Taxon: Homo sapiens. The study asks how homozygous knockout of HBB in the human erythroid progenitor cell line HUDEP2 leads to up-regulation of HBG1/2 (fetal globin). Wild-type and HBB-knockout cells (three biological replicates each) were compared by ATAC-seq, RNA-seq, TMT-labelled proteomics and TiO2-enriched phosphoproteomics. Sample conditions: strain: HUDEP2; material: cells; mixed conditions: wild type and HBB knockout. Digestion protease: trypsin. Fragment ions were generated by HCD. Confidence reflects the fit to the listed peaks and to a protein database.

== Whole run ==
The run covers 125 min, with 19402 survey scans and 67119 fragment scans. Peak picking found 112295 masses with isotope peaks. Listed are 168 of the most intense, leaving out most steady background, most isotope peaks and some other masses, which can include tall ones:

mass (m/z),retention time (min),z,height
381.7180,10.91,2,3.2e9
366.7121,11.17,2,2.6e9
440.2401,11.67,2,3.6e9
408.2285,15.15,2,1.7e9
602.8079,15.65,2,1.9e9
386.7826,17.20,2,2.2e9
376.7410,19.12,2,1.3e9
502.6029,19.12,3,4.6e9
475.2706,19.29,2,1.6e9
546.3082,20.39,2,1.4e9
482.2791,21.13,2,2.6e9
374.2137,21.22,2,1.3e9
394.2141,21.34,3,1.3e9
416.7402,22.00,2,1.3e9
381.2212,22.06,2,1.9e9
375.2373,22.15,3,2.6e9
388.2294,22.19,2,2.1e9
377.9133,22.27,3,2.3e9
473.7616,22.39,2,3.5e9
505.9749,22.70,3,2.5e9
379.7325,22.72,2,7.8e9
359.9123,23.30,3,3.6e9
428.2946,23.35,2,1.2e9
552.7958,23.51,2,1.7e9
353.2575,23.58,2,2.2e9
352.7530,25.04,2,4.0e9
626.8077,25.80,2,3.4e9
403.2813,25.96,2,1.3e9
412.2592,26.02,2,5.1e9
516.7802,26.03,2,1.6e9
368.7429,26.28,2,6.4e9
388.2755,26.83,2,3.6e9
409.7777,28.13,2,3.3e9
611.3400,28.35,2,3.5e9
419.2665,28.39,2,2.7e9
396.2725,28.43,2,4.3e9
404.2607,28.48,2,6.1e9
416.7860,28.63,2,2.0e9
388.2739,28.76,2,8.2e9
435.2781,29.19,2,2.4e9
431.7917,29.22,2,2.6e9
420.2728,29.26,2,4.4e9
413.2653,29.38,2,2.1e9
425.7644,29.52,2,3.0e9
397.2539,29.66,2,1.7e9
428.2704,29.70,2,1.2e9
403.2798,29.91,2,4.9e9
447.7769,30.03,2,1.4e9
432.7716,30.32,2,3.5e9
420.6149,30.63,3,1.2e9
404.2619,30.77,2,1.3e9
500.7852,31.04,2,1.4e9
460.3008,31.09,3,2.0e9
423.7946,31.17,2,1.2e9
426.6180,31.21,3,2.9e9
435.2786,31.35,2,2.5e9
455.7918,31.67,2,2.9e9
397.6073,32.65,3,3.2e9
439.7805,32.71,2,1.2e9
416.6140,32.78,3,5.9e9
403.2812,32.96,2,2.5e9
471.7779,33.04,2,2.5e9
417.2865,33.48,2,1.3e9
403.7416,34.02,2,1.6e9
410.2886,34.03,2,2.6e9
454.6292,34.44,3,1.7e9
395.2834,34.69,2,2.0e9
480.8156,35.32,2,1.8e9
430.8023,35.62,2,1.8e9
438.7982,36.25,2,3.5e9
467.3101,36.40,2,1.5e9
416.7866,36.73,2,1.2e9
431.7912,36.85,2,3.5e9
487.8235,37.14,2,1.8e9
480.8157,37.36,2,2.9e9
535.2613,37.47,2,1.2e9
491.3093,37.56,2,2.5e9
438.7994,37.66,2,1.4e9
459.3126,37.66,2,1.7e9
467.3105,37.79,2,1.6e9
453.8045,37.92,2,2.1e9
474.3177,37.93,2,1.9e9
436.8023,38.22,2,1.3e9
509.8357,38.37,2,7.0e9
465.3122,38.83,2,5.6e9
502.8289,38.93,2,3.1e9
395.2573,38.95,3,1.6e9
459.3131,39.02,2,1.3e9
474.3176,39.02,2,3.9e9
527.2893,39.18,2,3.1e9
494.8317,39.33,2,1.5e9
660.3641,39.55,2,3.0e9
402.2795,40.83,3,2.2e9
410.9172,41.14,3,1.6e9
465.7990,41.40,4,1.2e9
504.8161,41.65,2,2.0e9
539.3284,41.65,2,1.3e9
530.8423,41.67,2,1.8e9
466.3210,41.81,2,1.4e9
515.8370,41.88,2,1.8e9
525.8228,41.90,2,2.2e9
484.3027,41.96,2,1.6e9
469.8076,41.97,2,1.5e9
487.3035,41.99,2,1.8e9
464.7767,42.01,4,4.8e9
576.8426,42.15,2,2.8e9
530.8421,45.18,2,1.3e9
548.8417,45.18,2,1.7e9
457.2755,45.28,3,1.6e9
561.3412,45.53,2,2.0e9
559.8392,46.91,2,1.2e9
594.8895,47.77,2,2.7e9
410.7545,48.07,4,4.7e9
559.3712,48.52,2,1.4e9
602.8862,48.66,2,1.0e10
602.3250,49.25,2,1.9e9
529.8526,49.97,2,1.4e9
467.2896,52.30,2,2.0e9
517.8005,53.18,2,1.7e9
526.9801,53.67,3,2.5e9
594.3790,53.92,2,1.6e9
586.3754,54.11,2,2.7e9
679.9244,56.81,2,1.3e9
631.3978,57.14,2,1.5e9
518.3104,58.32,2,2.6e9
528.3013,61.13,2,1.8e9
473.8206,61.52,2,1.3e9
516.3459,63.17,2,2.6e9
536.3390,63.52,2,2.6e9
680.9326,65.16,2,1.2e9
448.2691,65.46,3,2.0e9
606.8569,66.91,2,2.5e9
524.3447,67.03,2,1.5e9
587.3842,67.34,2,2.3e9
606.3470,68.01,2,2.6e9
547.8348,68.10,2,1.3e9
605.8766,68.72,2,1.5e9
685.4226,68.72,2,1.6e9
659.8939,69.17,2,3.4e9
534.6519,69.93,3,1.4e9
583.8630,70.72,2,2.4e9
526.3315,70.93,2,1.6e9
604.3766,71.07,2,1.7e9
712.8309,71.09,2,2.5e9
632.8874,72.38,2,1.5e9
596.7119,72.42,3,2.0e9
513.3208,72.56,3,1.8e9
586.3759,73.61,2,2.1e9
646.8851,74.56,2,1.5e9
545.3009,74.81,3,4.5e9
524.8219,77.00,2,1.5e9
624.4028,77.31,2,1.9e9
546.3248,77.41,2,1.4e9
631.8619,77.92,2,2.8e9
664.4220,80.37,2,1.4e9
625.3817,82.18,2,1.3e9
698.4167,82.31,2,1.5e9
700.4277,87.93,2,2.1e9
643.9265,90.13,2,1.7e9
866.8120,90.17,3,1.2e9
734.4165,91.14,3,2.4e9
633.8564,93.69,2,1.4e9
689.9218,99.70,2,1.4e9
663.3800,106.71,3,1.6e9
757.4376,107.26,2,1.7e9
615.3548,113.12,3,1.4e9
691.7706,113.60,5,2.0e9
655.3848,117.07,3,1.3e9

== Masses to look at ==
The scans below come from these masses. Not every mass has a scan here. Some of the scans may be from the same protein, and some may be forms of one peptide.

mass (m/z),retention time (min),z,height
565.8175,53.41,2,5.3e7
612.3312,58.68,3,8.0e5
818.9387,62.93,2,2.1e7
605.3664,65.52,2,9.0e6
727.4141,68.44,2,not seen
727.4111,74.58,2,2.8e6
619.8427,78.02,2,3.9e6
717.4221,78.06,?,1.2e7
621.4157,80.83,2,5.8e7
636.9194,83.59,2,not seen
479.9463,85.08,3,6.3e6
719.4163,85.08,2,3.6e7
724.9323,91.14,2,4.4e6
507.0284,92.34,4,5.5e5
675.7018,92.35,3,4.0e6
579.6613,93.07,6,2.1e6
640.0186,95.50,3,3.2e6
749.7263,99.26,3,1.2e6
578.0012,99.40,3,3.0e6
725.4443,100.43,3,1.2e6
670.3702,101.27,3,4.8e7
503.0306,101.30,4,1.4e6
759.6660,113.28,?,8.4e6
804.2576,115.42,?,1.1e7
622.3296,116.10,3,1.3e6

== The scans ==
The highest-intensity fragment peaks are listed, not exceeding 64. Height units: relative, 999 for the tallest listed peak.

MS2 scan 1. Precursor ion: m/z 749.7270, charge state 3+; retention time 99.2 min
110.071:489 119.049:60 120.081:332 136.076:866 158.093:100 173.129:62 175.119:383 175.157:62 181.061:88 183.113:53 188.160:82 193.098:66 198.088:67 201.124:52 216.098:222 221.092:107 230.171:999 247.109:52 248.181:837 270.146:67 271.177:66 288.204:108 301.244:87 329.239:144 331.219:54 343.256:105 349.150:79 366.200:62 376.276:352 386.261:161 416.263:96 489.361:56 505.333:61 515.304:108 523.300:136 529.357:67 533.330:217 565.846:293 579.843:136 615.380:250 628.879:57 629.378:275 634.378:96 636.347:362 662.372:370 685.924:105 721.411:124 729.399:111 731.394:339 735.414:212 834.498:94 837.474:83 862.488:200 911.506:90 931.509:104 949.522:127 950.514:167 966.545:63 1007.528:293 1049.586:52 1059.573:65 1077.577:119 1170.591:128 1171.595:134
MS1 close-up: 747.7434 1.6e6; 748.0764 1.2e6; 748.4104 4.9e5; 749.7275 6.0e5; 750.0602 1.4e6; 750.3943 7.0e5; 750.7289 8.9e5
Fragment annotation: F immonium at 120.08, Y immonium at 136.08, y1-NH3 at 158.09, internal SL-CO at 173.13, y1 at 175.12, internal SL-H2O at 183.11, internal YG-CO at 193.10, internal SQ-H2O at 198.09, internal SL at 201.12, internal SQ at 216.10, internal YG at 221.09, intact tag at 230.17, y2-NH3 at 271.18, y2 at 288.20, a1 at 301.24, b1 at 329.24, internal QYG at 349.15, b2 at 386.26, y3 at 416.26, a3 at 505.33, b3 at 533.33, a4 at 634.38, y5 at 636.35, b4 at 662.37, b5-H2O at 731.39, y6 at 735.41, a6 at 834.50, b6 at 862.49, b7-H2O at 931.51, b7 at 949.52, y8 at 950.51, y9 at 1007.53, a8 at 1049.59, b8-H2O at 1059.57, b8 at 1077.58, y10 at 1170.59, y10 M+1 at 1171.60
Putative peptide: [TMT6plex]-VGFESLSQYGSQVGYQIR
Reliability: almost certain
Alternative assignments: nothing close
Protein: Probable ATP-dependent RNA helicase DHX34 (DHX34, Q14147)

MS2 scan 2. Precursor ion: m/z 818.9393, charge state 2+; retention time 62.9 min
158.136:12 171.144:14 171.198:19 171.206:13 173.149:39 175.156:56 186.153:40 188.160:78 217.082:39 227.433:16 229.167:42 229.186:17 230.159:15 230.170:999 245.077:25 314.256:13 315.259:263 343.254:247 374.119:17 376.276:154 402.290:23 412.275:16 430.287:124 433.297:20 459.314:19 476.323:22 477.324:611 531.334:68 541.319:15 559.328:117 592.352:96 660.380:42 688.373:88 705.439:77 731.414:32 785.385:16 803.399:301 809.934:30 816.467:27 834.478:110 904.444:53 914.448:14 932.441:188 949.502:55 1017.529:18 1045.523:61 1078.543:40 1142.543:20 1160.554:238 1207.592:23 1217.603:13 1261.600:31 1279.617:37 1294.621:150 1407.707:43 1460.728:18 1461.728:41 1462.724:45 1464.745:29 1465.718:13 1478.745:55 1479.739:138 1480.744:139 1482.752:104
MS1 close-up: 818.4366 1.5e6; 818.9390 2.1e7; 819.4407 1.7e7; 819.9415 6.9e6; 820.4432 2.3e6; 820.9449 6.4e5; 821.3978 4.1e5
Fragment annotation: internal SE at 217.08, intact tag at 230.17, internal ED at 245.08, a1 at 315.26, b1 at 343.25, internal EED at 374.12, y1 at 376.28, a2 at 402.29, b2-H2O at 412.28, b2 at 430.29, y2-H2O at 459.31, y2 at 477.32, a3 at 531.33, b3-H2O at 541.32, b3 at 559.33, y3 at 592.35, a4 at 660.38, b4 at 688.37, y4 at 705.44, b5-H2O at 785.39, b5 at 803.40, precursor-H2O^2 at 809.93, y5-H2O at 816.47, y5 at 834.48, a6 at 904.44, b6 at 932.44, y6 at 949.50, a7 at 1017.53, b7 at 1045.52, y7 at 1078.54, b8-H2O at 1142.54, b8 at 1160.55, y8 at 1207.59, b9 at 1261.60, y9 at 1294.62
Putative peptide: [TMT6plex]-ISEEDELDTK[TMT6plex]
Reliability: almost certain
Alternative assignments: nothing close
Protein: Astrocytic phosphoprotein PEA-15 (PEA15, Q15121)

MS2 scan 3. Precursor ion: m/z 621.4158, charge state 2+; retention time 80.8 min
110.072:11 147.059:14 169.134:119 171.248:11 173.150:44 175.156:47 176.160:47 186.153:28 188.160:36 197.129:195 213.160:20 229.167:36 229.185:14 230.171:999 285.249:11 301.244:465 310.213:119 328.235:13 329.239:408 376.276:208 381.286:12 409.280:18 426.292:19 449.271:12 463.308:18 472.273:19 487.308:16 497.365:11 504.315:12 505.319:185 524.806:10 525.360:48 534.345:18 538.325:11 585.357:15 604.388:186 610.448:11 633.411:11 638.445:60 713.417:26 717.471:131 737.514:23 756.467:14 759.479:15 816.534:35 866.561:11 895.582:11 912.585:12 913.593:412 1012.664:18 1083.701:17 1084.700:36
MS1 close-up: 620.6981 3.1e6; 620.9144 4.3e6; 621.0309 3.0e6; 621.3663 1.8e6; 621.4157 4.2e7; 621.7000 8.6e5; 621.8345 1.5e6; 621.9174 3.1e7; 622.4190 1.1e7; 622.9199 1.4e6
Fragment annotation: internal PV-CO at 169.13, internal PV at 197.13, internal VI at 213.16, intact tag at 230.17, a1 at 301.24, internal PVI at 310.21, b1 at 329.24, y1 at 376.28, internal PVIV at 409.28, b2 at 426.29, y2-H2O at 487.31, a3 at 497.37, y2 at 505.32, b3 at 525.36, internal PVIVE at 538.33, y3 at 604.39, a4 at 610.45, b4 at 638.45, y4 at 717.47, b5 at 737.51, y5 at 816.53, b6 at 866.56, y6-H2O at 895.58, y6 at 913.59
Putative peptide: [TMT6plex]-VPVIVEK[TMT6plex]
Reliability: almost certain
Alternative assignments: nothing close
Protein: Gamma-aminobutyric acid receptor-associated protein-like 2 (GABARAPL2, P60520) (or a close relative)

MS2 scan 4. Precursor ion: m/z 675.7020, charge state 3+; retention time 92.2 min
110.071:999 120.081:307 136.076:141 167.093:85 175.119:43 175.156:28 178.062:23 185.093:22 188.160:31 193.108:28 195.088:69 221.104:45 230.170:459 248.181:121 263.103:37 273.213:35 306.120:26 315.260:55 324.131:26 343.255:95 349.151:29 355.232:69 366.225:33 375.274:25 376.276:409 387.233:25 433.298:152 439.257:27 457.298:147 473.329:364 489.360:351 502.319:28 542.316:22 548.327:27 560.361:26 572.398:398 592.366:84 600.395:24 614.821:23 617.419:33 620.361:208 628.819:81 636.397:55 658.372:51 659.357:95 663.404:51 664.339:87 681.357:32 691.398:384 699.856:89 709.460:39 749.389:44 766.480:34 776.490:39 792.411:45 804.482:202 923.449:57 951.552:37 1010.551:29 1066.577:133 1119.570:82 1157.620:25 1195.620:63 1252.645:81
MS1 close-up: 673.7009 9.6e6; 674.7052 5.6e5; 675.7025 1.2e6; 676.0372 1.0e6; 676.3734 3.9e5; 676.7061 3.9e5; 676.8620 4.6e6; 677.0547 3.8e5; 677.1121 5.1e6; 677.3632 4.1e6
Fragment annotation: H immonium at 110.07, F immonium at 120.08, Y immonium at 136.08, internal GH-CO at 167.09, internal GH at 195.09, intact tag at 230.17, internal FD at 263.10, internal EGH-H2O at 306.12, a1 at 315.26, internal EGH at 324.13, b1 at 343.26, internal NYA at 349.15, y4-CH4SO^2 at 355.23, y1 at 376.28, y4^2 at 387.23, b2 at 457.30, y2 at 489.36, y3-CH4SO at 572.40, a3 at 592.37, b3 at 620.36, y3 at 636.40, a4 at 663.40, b4 at 691.40, y4-CH4SO at 709.46, y5-CH4SO at 766.48, a5 at 776.49, b5 at 804.48, b6 at 951.55, y7-CH4SO at 1010.55, b7 at 1066.58, y8-CH4SO at 1157.62, b8 at 1195.62, b9 at 1252.65
Putative peptide: [TMT6plex]-LNYAIFDEGHM[Oxidation]LK[TMT6plex]
Reliability: almost certain
Alternative assignments: nothing close
Protein: SWI/SNF-related matrix-associated actin-dependent regulator of chromatin subfamily A containing DEAD/H box 1 (SMARCAD1, Q9H4L7)

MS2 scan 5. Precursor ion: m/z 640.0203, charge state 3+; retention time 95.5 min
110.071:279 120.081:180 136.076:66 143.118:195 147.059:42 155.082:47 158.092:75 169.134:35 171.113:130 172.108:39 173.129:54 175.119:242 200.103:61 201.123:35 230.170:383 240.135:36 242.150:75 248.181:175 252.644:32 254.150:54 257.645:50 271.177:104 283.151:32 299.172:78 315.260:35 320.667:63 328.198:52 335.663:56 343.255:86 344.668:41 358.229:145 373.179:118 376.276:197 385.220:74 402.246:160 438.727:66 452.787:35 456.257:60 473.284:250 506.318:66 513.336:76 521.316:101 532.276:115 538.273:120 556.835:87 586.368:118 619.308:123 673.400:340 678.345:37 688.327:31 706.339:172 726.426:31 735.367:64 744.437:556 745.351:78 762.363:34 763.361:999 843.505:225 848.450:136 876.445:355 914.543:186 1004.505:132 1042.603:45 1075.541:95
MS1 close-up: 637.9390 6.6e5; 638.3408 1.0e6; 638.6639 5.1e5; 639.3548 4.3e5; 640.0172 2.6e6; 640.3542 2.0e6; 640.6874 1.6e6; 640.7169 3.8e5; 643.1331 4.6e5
Fragment annotation: internal GL-CO at 143.12, y1-NH3 at 158.09, internal GL at 171.11, internal QA-CO at 172.11, internal SI-CO at 173.13, y1 at 175.12, internal QA at 200.10, internal SI at 201.12, intact tag at 230.17, internal LQ at 242.15, y2-NH3 at 271.18, internal GLQ at 299.17, y3-NH3 at 328.20, b1 at 358.23, y4-NH3 at 385.22, y4 at 402.25, y5-NH3 at 456.26, y5 at 473.28, b2 at 532.28, y6 at 586.37, b3 at 619.31, y7 at 673.40, a4 at 678.35, b4-H2O at 688.33, b4 at 706.34, y8-H2O at 726.43, a5 at 735.37, y8 at 744.44, b5-H2O at 745.35, b5 at 763.36, y9 at 843.51, a6 at 848.45, b6 at 876.45, y10 at 914.54, b7 at 1004.51, y11 at 1042.60, b8 at 1075.54
Putative peptide: [+229.1629]-QC[+71.0371]SSGLQAVASIAGGIR
Reliability: highly likely
Alternative assignments: nothing close
Protein: 3-ketoacyl-CoA thiolase, peroxisomal (ACAA1, P09110)

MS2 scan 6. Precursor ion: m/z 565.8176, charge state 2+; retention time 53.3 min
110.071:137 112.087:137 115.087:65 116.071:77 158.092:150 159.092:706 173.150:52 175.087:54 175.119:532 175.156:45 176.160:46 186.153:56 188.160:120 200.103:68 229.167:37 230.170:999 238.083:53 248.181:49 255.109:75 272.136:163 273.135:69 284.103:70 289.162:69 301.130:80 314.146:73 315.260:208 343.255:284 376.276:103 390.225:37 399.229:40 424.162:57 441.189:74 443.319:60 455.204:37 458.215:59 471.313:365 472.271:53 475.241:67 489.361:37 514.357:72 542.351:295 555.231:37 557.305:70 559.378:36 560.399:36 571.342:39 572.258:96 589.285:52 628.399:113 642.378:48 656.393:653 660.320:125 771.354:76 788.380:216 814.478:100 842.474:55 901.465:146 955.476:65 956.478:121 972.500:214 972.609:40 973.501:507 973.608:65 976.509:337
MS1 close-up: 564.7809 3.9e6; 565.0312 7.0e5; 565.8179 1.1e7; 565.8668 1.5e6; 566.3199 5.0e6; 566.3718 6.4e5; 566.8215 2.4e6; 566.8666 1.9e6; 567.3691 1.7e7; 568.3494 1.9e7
Fragment annotation: R-NH3 immonium at 112.09, y1-NH3 at 158.09, W immonium at 159.09, y1 at 175.12, internal QA at 200.10, intact tag at 230.17, y2-NH3 at 272.14, internal NW-CO at 273.14, y2 at 289.16, internal NW at 301.13, internal QAN at 314.15, a1 at 315.26, b1 at 343.26, a2 at 443.32, y3-NH3 at 458.22, b2 at 471.31, y3 at 475.24, a3 at 514.36, b3 at 542.35, precursor-NH3^2 at 557.31, y4-NH3 at 572.26, y4 at 589.29, a4 at 628.40, b4 at 656.39, y5 at 660.32, y6-NH3 at 771.35, y6 at 788.38, a5 at 814.48, b5 at 842.47
Putative peptide: [TMT6plex]-LQANWNR
Reliability: almost certain
Alternative assignments: nothing close
Protein: Spartin (SPART, Q8N0X7)

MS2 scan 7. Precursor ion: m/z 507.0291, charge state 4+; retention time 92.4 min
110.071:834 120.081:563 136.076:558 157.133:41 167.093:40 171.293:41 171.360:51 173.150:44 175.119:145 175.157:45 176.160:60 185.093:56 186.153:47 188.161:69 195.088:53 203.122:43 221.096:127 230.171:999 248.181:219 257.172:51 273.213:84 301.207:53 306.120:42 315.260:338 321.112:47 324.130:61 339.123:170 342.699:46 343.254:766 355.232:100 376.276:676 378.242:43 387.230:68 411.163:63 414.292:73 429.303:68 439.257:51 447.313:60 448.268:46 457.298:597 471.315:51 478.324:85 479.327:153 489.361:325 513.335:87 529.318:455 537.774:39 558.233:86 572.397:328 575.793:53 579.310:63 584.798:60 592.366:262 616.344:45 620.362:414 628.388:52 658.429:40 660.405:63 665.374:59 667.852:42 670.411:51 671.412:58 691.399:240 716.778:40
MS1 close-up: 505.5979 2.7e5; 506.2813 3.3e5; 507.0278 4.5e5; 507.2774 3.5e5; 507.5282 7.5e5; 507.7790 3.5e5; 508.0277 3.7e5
Same neutral mass as scan 4, in a different charge state and at about the same time. The peaks in common include that scan's b1, b2, b3, b4, y1, y2 and y4^2.
Fragment annotation: H immonium at 110.07, F immonium at 120.08, Y immonium at 136.08, internal GH-CO at 167.09, internal GH at 195.09, intact tag at 230.17, internal EGH-H2O at 306.12, a1 at 315.26, internal EGH at 324.13, b1 at 343.25, y4-CH4SO^2 at 355.23, y1 at 376.28, y4^2 at 387.23, a2 at 429.30, b2 at 457.30, y2 at 489.36, y7^2 at 537.77, y3-CH4SO at 572.40, a3 at 592.37, b3 at 620.36, y9^2 at 667.85, b4 at 691.40
Putative peptide: [TMT6plex]-LNYAIFDEGHM[Oxidation]LK[TMT6plex]
Reliability: almost certain
Alternative assignments: nothing close
Protein: SWI/SNF-related matrix-associated actin-dependent regulator of chromatin subfamily A containing DEAD/H box 1 (SMARCAD1, Q9H4L7)

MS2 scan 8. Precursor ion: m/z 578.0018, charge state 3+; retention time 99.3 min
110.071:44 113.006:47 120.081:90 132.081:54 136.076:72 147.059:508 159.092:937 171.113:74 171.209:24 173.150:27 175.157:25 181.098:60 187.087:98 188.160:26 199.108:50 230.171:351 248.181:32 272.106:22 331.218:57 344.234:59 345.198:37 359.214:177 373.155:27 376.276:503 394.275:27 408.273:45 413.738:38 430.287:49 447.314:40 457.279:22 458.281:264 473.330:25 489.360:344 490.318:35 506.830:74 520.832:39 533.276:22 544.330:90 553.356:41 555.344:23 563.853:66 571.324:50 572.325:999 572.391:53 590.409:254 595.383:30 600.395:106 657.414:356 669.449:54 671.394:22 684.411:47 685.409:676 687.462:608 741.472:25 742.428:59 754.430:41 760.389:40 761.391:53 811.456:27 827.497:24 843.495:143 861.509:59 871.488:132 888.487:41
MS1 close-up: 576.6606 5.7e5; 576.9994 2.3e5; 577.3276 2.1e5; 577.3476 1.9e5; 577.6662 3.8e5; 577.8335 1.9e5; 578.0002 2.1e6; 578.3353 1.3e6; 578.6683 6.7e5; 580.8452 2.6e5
Fragment annotation: W immonium at 159.09, internal PT-CO at 171.11, internal PT-H2O at 181.10, internal PT at 199.11, intact tag at 230.17, internal C[+71.0371]P at 272.11, a1 at 331.22, y4^2 at 344.23, b1 at 359.21, internal C[+71.0371]PT at 373.16, y1 at 376.28, a2 at 430.29, b2 at 458.28, y2 at 489.36, a3 at 544.33, b3 at 572.33, y3 at 590.41, a4 at 657.41, y4-H2O at 669.45, b4 at 685.41, y4 at 687.46, y5-H2O at 843.50, y5 at 861.51, b5 at 871.49
Putative peptide: [+229.1629]-EVNLWC[+71.0371]PTLK[+229.1629]
Reliability: highly likely
Alternative assignments: nothing close
Protein: SWI/SNF-related matrix-associated actin-dependent regulator of chromatin subfamily A containing DEAD/H box 1 (SMARCAD1, Q9H4L7)

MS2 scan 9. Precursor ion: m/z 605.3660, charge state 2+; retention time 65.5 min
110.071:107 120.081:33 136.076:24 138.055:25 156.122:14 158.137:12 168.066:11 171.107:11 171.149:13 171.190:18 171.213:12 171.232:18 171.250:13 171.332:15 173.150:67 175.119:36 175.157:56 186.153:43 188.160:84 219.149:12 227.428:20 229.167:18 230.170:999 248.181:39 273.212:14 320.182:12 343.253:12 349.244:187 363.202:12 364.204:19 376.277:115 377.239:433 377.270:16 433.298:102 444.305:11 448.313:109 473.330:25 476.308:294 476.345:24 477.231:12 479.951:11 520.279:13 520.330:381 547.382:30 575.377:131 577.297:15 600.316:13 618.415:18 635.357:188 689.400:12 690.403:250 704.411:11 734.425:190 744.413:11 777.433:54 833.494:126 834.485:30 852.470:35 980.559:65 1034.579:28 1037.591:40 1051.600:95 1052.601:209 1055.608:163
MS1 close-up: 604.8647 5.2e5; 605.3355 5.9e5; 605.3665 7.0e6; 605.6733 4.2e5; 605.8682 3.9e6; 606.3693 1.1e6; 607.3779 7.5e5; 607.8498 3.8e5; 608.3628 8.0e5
Fragment annotation: F immonium at 120.08, intact tag at 230.17, a1 at 349.24, y1 at 376.28, b1 at 377.24, y2 at 433.30, a2 at 448.31, b2 at 476.31, y3 at 520.33, a3 at 547.38, b3 at 575.38, y4 at 635.36, b4 at 690.40, y5 at 734.43, b5 at 777.43, y6 at 833.49
Putative peptide: [TMT6plex]-FVVDSGK[TMT6plex]
Reliability: almost certain
Alternative assignments: nothing close
Protein: Probable ATP-dependent RNA helicase DHX34 (DHX34, Q14147)

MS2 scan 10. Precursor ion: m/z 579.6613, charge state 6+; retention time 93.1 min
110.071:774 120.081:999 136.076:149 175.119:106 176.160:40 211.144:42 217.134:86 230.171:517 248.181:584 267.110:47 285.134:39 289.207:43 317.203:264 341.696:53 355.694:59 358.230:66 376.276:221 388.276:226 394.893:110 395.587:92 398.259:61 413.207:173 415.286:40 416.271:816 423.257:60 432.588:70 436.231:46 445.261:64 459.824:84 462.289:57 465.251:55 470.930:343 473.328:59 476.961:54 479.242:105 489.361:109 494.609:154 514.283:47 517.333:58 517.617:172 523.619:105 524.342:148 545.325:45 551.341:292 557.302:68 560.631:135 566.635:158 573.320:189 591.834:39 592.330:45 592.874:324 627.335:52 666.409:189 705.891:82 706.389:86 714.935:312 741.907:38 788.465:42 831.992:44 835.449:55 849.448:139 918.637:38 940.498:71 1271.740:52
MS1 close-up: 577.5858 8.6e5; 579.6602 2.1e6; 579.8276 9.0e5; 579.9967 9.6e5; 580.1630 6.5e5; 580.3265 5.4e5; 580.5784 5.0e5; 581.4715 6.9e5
Fragment annotation: none made
Putative peptide: unknown

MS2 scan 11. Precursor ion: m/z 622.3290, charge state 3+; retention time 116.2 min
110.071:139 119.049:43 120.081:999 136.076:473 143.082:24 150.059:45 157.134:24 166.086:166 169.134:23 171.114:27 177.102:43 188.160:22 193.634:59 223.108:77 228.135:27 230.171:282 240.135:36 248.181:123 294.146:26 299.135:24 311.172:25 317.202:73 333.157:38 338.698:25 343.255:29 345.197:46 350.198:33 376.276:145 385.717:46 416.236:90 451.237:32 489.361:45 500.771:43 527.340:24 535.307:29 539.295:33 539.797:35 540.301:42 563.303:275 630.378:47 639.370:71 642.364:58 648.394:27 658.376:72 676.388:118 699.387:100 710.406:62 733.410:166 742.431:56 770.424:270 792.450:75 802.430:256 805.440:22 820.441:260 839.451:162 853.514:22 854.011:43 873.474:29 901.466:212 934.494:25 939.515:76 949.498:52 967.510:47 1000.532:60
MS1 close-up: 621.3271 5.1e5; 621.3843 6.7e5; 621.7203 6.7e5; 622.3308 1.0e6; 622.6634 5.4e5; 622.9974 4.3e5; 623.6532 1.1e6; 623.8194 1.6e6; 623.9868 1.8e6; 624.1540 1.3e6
Fragment annotation: F immonium at 120.08, y1 at 166.09, y2 at 223.11, intact tag at 230.17, b1 at 317.20, y3-H2O at 333.16, b3 at 527.34, b4 at 642.36, b5 at 699.39, a6 at 742.43, b6 at 770.42, a7 at 873.47, b7 at 901.47, b8 at 1000.53
Putative peptide: [TMT6plex]-SPLDGAMVVAASSVQGF
Reliability: almost certain
Alternative assignments: nothing close
Protein: Spartin (SPART, Q8N0X7)

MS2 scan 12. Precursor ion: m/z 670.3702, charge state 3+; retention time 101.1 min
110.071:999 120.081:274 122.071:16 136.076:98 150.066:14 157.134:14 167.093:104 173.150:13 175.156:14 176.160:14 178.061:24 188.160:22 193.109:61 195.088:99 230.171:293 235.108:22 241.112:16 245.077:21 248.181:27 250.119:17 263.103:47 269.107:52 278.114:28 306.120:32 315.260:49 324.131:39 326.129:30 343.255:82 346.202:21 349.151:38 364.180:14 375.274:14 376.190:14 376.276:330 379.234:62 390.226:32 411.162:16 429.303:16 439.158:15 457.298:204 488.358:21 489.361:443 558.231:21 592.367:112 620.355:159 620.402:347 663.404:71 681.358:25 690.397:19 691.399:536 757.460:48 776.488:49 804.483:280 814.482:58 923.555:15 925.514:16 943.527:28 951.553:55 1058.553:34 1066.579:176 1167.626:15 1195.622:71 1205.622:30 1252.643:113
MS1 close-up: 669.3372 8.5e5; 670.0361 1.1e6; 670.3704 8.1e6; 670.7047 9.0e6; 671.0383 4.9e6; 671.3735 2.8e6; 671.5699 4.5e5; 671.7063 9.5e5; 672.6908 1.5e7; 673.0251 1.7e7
Compared with scan 4, the neutral mass is about 16.00 Da lighter. The peaks in common include that scan's b4, b5, b6, b7, b8, b9, y1 and y2. Moved by the same mass, divided by the ion's charge: that scan's y3 to 620.40, y4^2 to 379.23.
Fragment annotation: H immonium at 110.07, F immonium at 120.08, Y immonium at 136.08, internal GH-CO at 167.09, internal GH at 195.09, intact tag at 230.17, internal YA at 235.11, internal HM-CO at 241.11, internal DE at 245.08, internal NY-CO at 250.12, internal FD at 263.10, internal HM at 269.11, internal NY at 278.11, internal EGH-H2O at 306.12, a1 at 315.26, internal EGH at 324.13, internal GHM at 326.13, b1 at 343.26, internal NYA at 349.15, internal IFD at 376.19, y1 at 376.28, y4^2 at 379.23, a2 at 429.30, internal DEGH at 439.16, b2 at 457.30, y2 at 489.36, a3 at 592.37, y3 at 620.40, a4 at 663.40, b4 at 691.40, y4 at 757.46, a5 at 776.49, b5 at 804.48, y5 at 814.48, a6 at 923.56, y6-H2O at 925.51, y6 at 943.53, b6 at 951.55, y7 at 1058.55, b7 at 1066.58, a8 at 1167.63, b8 at 1195.62, y8 at 1205.62, b9 at 1252.64
Putative peptide: [TMT6plex]-LNYAIFDEGHMLK[TMT6plex]
Reliability: almost certain
Alternative assignments: nothing close
Protein: SWI/SNF-related matrix-associated actin-dependent regulator of chromatin subfamily A containing DEAD/H box 1 (SMARCAD1, Q9H4L7)

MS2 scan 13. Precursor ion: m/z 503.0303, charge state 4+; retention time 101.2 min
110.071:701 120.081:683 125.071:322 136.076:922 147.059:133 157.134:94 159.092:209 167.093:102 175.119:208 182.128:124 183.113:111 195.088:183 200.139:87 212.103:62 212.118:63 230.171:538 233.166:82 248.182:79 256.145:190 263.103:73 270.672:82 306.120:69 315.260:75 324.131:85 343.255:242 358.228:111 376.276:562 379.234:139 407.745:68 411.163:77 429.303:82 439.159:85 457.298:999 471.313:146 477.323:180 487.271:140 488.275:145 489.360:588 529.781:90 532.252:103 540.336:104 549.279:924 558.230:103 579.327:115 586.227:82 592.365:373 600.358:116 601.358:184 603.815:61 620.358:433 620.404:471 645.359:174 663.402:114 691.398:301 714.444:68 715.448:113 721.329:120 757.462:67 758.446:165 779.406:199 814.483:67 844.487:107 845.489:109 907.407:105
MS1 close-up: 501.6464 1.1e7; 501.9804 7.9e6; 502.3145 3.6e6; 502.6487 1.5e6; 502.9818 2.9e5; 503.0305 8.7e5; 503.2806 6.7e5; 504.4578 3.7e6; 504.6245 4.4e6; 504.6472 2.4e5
Same neutral mass as scan 12, at another charge and at about the same time. Shared peaks include scan 12's b2, b4, y1, y2, y3, y4, y4^2 and y5.
Fragment annotation: H immonium at 110.07, F immonium at 120.08, Y immonium at 136.08, internal GH-CO at 167.09, internal GH at 195.09, intact tag at 230.17, internal FD at 263.10, internal EGH-H2O at 306.12, a1 at 315.26, internal EGH at 324.13, b1 at 343.26, y1 at 376.28, y4^2 at 379.23, y5^2 at 407.75, a2 at 429.30, internal DEGH at 439.16, b2 at 457.30, y2 at 489.36, y7^2 at 529.78, a3 at 592.37, b3 at 620.36, y3 at 620.40, a4 at 663.40, b4 at 691.40, y4 at 757.46, y5 at 814.48
Putative peptide: [TMT6plex]-LNYAIFDEGHMLK[TMT6plex]
Reliability: almost certain
Alternative assignments: nothing close
Protein: SWI/SNF-related matrix-associated actin-dependent regulator of chromatin subfamily A containing DEAD/H box 1 (SMARCAD1, Q9H4L7)

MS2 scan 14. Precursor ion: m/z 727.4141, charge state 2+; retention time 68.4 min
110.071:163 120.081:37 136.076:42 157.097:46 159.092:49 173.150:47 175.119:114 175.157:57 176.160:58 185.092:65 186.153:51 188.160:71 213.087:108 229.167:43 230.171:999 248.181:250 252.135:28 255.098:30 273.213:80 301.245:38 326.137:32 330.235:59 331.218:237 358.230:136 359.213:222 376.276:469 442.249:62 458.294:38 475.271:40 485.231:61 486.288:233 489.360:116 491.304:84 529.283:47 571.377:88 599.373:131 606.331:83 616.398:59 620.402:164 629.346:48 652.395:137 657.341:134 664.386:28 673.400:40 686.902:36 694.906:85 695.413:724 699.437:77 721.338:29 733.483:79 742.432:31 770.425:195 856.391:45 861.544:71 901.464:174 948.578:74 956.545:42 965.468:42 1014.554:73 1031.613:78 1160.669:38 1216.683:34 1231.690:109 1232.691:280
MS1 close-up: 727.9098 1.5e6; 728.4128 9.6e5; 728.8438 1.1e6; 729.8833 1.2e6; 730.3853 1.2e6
Fragment annotation: intact tag at 230.17, a1 at 331.22, b1 at 359.21, y1 at 376.28, b2-CH4SO at 442.25, y2 at 489.36, b3-CH4SO at 529.28, y3 at 620.40, b4-CH4SO at 657.34, precursor-CH4SO^2 at 695.41, b4 at 721.34, y4 at 733.48, b5-CH4SO at 770.43, y5 at 861.54, b6-CH4SO at 901.46, y6 at 948.58, b6 at 965.47, b7-CH4SO at 1014.55, y7-CH4SO at 1031.61
Putative peptide: [TMT6plex]-EM[Oxidation]SQLMLK[TMT6plex]
Reliability: almost certain
Alternative assignments: nothing close
Protein: SWI/SNF-related matrix-associated actin-dependent regulator of chromatin subfamily A containing DEAD/H box 1 (SMARCAD1, Q9H4L7)

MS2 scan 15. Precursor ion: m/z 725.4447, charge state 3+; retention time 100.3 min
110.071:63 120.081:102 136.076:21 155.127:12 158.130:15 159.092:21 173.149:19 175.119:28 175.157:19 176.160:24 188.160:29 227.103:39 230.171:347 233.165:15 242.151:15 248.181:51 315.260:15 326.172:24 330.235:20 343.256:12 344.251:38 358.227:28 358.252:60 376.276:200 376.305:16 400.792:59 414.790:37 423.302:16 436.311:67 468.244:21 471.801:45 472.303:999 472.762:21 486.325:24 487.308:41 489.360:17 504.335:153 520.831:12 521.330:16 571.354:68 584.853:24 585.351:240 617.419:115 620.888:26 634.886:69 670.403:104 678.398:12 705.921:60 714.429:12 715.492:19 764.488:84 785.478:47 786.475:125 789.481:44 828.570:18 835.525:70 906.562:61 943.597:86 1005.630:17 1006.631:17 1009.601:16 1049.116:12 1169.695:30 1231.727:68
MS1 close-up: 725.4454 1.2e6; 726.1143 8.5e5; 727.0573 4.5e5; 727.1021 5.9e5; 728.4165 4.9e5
Fragment annotation: F immonium at 120.08, internal PE at 227.10, intact tag at 230.17, internal LQ at 242.15, internal IDP at 326.17, a1 at 330.24, b1 at 358.23, b2^2 at 358.25, y1 at 376.28, b3^2 at 414.79, internal PEVAA at 468.24, b4^2 at 472.30, y2-H2O at 486.33, y2-NH3 at 487.31, y2 at 504.34, b5^2 at 520.83, b6^2 at 585.35, y3 at 617.42, b7^2 at 634.89, b8^2 at 670.40, b9^2 at 705.92, b2 at 715.49, y4 at 764.49, b3 at 828.57, y5 at 835.53, y6 at 906.56, b4 at 943.60, y7 at 1005.63, y7 M+1 at 1006.63, b6 at 1169.70, y9 at 1231.73
Putative peptide: [TMT6plex]-QK[TMT6plex]IDPEVAAFLQK[TMT6plex]
Reliability: almost certain
Alternative assignments: nothing close
Protein: Phosphomannomutase 1 (PMM1, Q92871)

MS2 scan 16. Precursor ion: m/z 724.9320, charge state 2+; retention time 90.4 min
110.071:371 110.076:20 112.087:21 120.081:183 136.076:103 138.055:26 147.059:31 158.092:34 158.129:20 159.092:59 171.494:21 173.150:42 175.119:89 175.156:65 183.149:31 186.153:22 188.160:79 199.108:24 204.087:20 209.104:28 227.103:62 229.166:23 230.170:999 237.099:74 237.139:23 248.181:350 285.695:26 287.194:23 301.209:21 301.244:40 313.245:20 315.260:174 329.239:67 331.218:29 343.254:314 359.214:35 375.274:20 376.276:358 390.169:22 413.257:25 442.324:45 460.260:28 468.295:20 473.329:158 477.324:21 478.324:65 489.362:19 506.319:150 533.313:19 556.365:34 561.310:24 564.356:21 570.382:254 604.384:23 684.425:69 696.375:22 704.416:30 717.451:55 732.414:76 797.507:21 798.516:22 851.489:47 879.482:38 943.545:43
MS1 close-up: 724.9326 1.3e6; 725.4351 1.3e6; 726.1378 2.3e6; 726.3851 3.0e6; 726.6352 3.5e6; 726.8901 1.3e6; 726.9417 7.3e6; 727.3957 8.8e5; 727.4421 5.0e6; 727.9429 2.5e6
Fragment annotation: F immonium at 120.08, Y immonium at 136.08, intact tag at 230.17, a1 at 315.26, b1 at 343.25, y1 at 376.28, internal YPE at 390.17, y2 at 473.33, a2 at 478.32, b2 at 506.32, y3 at 570.38, a4 at 704.42, y4 at 717.45, b4 at 732.41, a5 at 851.49, b5 at 879.48, y6 at 943.55
Putative peptide: [TMT6plex]-LYPEFPPK[TMT6plex]
Reliability: almost certain
Alternative assignments: nothing close
Protein: Spartin (SPART, Q8N0X7)
Looks chimeric with: [TMT6plex]-VINQILTEM[Oxidation]DGM[Oxidation]STK[TMT6plex], charge 3, m/z 724.06; its peaks: b2 at 442.32, y2 at 477.32, b3 at 556.37, y3 at 564.36, b4 at 684.43, b5 at 797.51

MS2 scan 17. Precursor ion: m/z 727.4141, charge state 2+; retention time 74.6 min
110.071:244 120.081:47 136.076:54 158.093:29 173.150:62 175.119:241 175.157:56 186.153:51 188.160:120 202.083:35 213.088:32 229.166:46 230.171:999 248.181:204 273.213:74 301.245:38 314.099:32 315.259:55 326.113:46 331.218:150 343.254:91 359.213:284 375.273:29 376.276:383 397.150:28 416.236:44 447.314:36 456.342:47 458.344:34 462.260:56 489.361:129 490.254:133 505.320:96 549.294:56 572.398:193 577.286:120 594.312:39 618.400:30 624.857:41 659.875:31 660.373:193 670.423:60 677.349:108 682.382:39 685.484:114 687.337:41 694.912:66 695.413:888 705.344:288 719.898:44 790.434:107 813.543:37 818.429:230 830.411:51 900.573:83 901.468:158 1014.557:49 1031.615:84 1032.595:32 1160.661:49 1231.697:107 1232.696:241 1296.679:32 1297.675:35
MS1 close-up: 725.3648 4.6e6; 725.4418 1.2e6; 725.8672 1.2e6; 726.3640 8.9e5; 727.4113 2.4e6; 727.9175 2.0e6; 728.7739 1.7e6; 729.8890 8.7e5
Same precursor as scan 14, but 6 min later. A modification may sit on another residue here, which would move the fragments between the two sites. Shared peaks include scan 14's b1, y1 and y2.
Fragment annotation: intact tag at 230.17, a1 at 331.22, b1 at 359.21, y1 at 376.28, a2 at 462.26, y2 at 489.36, b2 at 490.25, a3 at 549.29, y3-CH4SO at 572.40, b3 at 577.29, a4 at 677.35, y4-CH4SO at 685.48, b4-H2O at 687.34, precursor-CH4SO^2 at 695.41, b4 at 705.34, a5 at 790.43, y5-CH4SO at 813.54, b5 at 818.43, y6-CH4SO at 900.57, b6-CH4SO at 901.47, b7-CH4SO at 1014.56, y7-CH4SO at 1031.62
Putative peptide: [TMT6plex]-EMSQLM[Oxidation]LK[TMT6plex]
Reliability: almost certain
Alternative assignments: nothing close
Protein: SWI/SNF-related matrix-associated actin-dependent regulator of chromatin subfamily A containing DEAD/H box 1 (SMARCAD1, Q9H4L7)

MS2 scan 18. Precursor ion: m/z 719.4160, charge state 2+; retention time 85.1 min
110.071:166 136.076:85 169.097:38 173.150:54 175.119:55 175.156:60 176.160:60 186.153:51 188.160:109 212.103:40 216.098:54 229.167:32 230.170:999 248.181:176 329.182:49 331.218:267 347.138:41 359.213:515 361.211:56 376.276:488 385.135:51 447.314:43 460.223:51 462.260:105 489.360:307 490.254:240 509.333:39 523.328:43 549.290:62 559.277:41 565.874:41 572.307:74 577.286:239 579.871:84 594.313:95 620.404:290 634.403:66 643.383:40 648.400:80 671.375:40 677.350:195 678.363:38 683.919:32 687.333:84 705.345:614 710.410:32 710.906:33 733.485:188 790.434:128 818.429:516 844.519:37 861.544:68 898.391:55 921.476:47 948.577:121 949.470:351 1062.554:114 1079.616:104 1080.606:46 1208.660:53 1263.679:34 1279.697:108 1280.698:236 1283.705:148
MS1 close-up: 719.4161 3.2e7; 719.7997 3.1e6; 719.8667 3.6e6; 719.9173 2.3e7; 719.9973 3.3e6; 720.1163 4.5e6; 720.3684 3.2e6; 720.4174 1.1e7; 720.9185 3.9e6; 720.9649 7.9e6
Relative to scan 14, the neutral mass is about 16.00 Da lighter. Shared peaks include scan 14's b1, y1, y2, y3, y4, y5 and y6. Moved by the same mass: that scan's b4 to 705.35, b6 to 949.47.
Fragment annotation: internal SQ at 216.10, intact tag at 230.17, internal SQL at 329.18, a1 at 331.22, internal MSQ at 347.14, b1 at 359.21, y1 at 376.28, internal MSQL at 460.22, a2 at 462.26, y2 at 489.36, b2 at 490.25, a3 at 549.29, b3-H2O at 559.28, b3 at 577.29, y3 at 620.40, a4 at 677.35, b4-H2O at 687.33, b4 at 705.35, precursor-H2O^2 at 710.41, precursor-NH3^2 at 710.91, y4 at 733.49, a5 at 790.43, b5 at 818.43, y5-NH3 at 844.52, y5 at 861.54, a6 at 921.48, y6 at 948.58, b6 at 949.47, b7 at 1062.55, y7 at 1079.62
Putative peptide: [TMT6plex]-EMSQLMLK[TMT6plex]
Reliability: almost certain
Alternative assignments: nothing close
Protein: SWI/SNF-related matrix-associated actin-dependent regulator of chromatin subfamily A containing DEAD/H box 1 (SMARCAD1, Q9H4L7)

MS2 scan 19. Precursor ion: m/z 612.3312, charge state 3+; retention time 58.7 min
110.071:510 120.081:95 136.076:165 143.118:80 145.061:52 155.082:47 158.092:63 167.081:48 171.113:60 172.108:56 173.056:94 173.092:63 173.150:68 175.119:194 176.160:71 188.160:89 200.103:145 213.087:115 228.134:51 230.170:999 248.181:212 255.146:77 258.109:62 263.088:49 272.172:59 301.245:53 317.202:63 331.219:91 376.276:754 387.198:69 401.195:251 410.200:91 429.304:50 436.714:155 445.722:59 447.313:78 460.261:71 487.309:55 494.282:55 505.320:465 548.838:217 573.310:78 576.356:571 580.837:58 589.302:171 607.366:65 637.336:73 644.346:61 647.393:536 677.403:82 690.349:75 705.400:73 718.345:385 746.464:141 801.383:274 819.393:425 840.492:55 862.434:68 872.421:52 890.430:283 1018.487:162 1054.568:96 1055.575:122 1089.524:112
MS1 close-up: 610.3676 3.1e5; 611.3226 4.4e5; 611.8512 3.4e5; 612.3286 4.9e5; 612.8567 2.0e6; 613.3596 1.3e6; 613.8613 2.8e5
Fragment annotation: internal AV-CO at 143.12, internal TA-H2O at 155.08, internal AV at 171.11, internal AQ-CO at 172.11, internal TA at 173.09, internal AQ at 200.10, intact tag at 230.17, b1 at 331.22, y1 at 376.28, b2 at 460.26, y2-H2O at 487.31, y2 at 505.32, y3 at 576.36, b3 at 589.30, y4 at 647.39, a4 at 690.35, b4 at 718.35, y5 at 746.46, b5-H2O at 801.38, b5 at 819.39, a6 at 862.43, b6-H2O at 872.42, b6 at 890.43, b7 at 1018.49, b8 at 1089.52
Putative peptide: [TMT6plex]-TEEETAQAVAAEK[TMT6plex]
Reliability: almost certain
Alternative assignments: nothing close
Protein: PiggyBac transposable element-derived protein 1 (PGBD1, Q96JS3)

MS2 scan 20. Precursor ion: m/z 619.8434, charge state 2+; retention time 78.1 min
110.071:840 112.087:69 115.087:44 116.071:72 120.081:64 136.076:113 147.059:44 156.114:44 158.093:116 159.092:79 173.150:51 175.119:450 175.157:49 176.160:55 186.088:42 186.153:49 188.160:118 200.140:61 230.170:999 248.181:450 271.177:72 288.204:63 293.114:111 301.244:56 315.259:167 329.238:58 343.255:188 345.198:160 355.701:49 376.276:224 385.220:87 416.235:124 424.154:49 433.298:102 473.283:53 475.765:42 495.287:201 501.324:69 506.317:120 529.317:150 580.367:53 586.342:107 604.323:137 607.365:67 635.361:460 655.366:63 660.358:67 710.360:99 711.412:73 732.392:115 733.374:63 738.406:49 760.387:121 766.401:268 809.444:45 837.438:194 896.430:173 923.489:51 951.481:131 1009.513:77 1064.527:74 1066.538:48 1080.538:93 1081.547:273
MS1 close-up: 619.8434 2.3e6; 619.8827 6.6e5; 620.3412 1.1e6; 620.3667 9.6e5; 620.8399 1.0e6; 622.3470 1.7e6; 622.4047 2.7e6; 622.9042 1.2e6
Fragment annotation: R-NH3 immonium at 112.09, Y immonium at 136.08, y1-NH3 at 158.09, y1 at 175.12, intact tag at 230.17, y2-NH3 at 271.18, y2 at 288.20, a1 at 315.26, b1 at 343.26, y3-NH3 at 385.22, internal YEM at 424.15, y4 at 473.28, b2 at 506.32, y5 at 604.32, a3 at 607.37, b3 at 635.36, y6 at 733.37, a4 at 738.41, b4 at 766.40, a5 at 809.44, b5 at 837.44, y7 at 896.43, a6 at 923.49, b6 at 951.48
Putative peptide: [TMT6plex]-LYEMANLR
Reliability: almost certain
Alternative assignments: nothing close
Protein: Probable ATP-dependent RNA helicase DHX34 (DHX34, Q14147)

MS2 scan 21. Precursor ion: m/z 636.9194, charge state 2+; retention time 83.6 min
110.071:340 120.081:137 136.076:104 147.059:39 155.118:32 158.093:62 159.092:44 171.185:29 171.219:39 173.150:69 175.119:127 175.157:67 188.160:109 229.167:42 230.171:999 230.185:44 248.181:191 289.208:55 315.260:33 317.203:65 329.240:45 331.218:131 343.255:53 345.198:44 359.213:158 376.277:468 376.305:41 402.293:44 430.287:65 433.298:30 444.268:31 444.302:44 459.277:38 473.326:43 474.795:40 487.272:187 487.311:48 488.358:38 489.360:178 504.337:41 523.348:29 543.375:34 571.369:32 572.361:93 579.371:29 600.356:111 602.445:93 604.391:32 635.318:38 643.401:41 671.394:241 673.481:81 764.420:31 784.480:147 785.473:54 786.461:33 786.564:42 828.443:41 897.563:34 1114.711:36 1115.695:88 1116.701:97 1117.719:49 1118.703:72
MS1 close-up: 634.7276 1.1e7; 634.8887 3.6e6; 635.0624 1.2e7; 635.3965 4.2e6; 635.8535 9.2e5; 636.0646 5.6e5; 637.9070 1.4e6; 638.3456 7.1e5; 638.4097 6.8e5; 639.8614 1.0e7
Fragment annotation: intact tag at 230.17, a1 at 331.22, b1 at 359.21, y1 at 376.28, a2 at 459.28, b2 at 487.27, y2 at 489.36, a3 at 572.36, b3 at 600.36, y3 at 602.45, a4 at 643.40, b4 at 671.39, y4 at 673.48, b5 at 784.48, y5 at 786.56, b6 at 897.56
Putative peptide: [TMT6plex]-EQLALLK[TMT6plex]
Reliability: highly likely
Alternative assignments: [TMT6plex]-EQLAILK[TMT6plex] (less likely)
Mass alone cannot separate the I and L versions.
Protein: Probable ATP-dependent RNA helicase DHX34 (DHX34, Q14147) (or a close relative)

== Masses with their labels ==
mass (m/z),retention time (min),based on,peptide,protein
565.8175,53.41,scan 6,[TMT6plex]-LQANWNR,SPART
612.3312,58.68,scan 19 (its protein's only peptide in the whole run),[TMT6plex]-TEEETAQAVAAEK[TMT6plex],PGBD1 (rests on one peptide)
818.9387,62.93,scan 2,[TMT6plex]-ISEEDELDTK[TMT6plex],PEA15
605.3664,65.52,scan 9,[TMT6plex]-FVVDSGK[TMT6plex],DHX34
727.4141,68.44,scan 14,[TMT6plex]-EM[Oxidation]SQLMLK[TMT6plex],SMARCAD1
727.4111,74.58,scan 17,[TMT6plex]-EMSQLM[Oxidation]LK[TMT6plex],SMARCAD1
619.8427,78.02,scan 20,[TMT6plex]-LYEMANLR,DHX34
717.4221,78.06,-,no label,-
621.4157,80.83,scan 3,[TMT6plex]-VPVIVEK[TMT6plex],GABARAPL2 (or a close relative)
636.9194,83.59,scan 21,[TMT6plex]-EQLALLK[TMT6plex],DHX34 (or a close relative)
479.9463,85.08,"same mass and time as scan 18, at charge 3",[TMT6plex]-EMSQLMLK[TMT6plex],SMARCAD1
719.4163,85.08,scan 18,[TMT6plex]-EMSQLMLK[TMT6plex],SMARCAD1
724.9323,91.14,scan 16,[TMT6plex]-LYPEFPPK[TMT6plex],SPART
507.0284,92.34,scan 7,[TMT6plex]-LNYAIFDEGHM[Oxidation]LK[TMT6plex],SMARCAD1
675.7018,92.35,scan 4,[TMT6plex]-LNYAIFDEGHM[Oxidation]LK[TMT6plex],SMARCAD1
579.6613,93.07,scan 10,no label,-
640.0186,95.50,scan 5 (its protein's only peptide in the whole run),[+229.1629]-QC[+71.0371]SSGLQAVASIAGGIR,ACAA1 (rests on one peptide)
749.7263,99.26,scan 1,[TMT6plex]-VGFESLSQYGSQVGYQIR,DHX34
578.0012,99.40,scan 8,[+229.1629]-EVNLWC[+71.0371]PTLK[+229.1629],SMARCAD1
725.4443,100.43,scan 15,[TMT6plex]-QK[TMT6plex]IDPEVAAFLQK[TMT6plex],PMM1
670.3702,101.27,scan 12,[TMT6plex]-LNYAIFDEGHMLK[TMT6plex],SMARCAD1
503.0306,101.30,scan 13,[TMT6plex]-LNYAIFDEGHMLK[TMT6plex],SMARCAD1
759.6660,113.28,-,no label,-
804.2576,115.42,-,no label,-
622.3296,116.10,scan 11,[TMT6plex]-SPLDGAMVVAASSVQGF,SPART

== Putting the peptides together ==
- Scans 1, 9, 20 and 21: 4 peptides of Probable ATP-dependent RNA helicase DHX34 (DHX34, Q14147). These scans cover residues 224-241, 454-460, 677-684 and 795-801 of its 1143 residues. 1 of the peptides could also come from a close relative.
- Scans 4, 7, 8, 12, 13, 14, 17 and 18: 3 peptides of SWI/SNF-related matrix-associated actin-dependent regulator of chromatin subfamily A containing DEAD/H box 1 (SMARCAD1, Q9H4L7). These scans cover residues 563-572, 622-634 and 799-806 of its 1026 residues.
- Scans 6, 11 and 16: 3 peptides of Spartin (SPART, Q8N0X7). These scans cover residues 113-120, 335-341 and 533-549 of its 666 residues.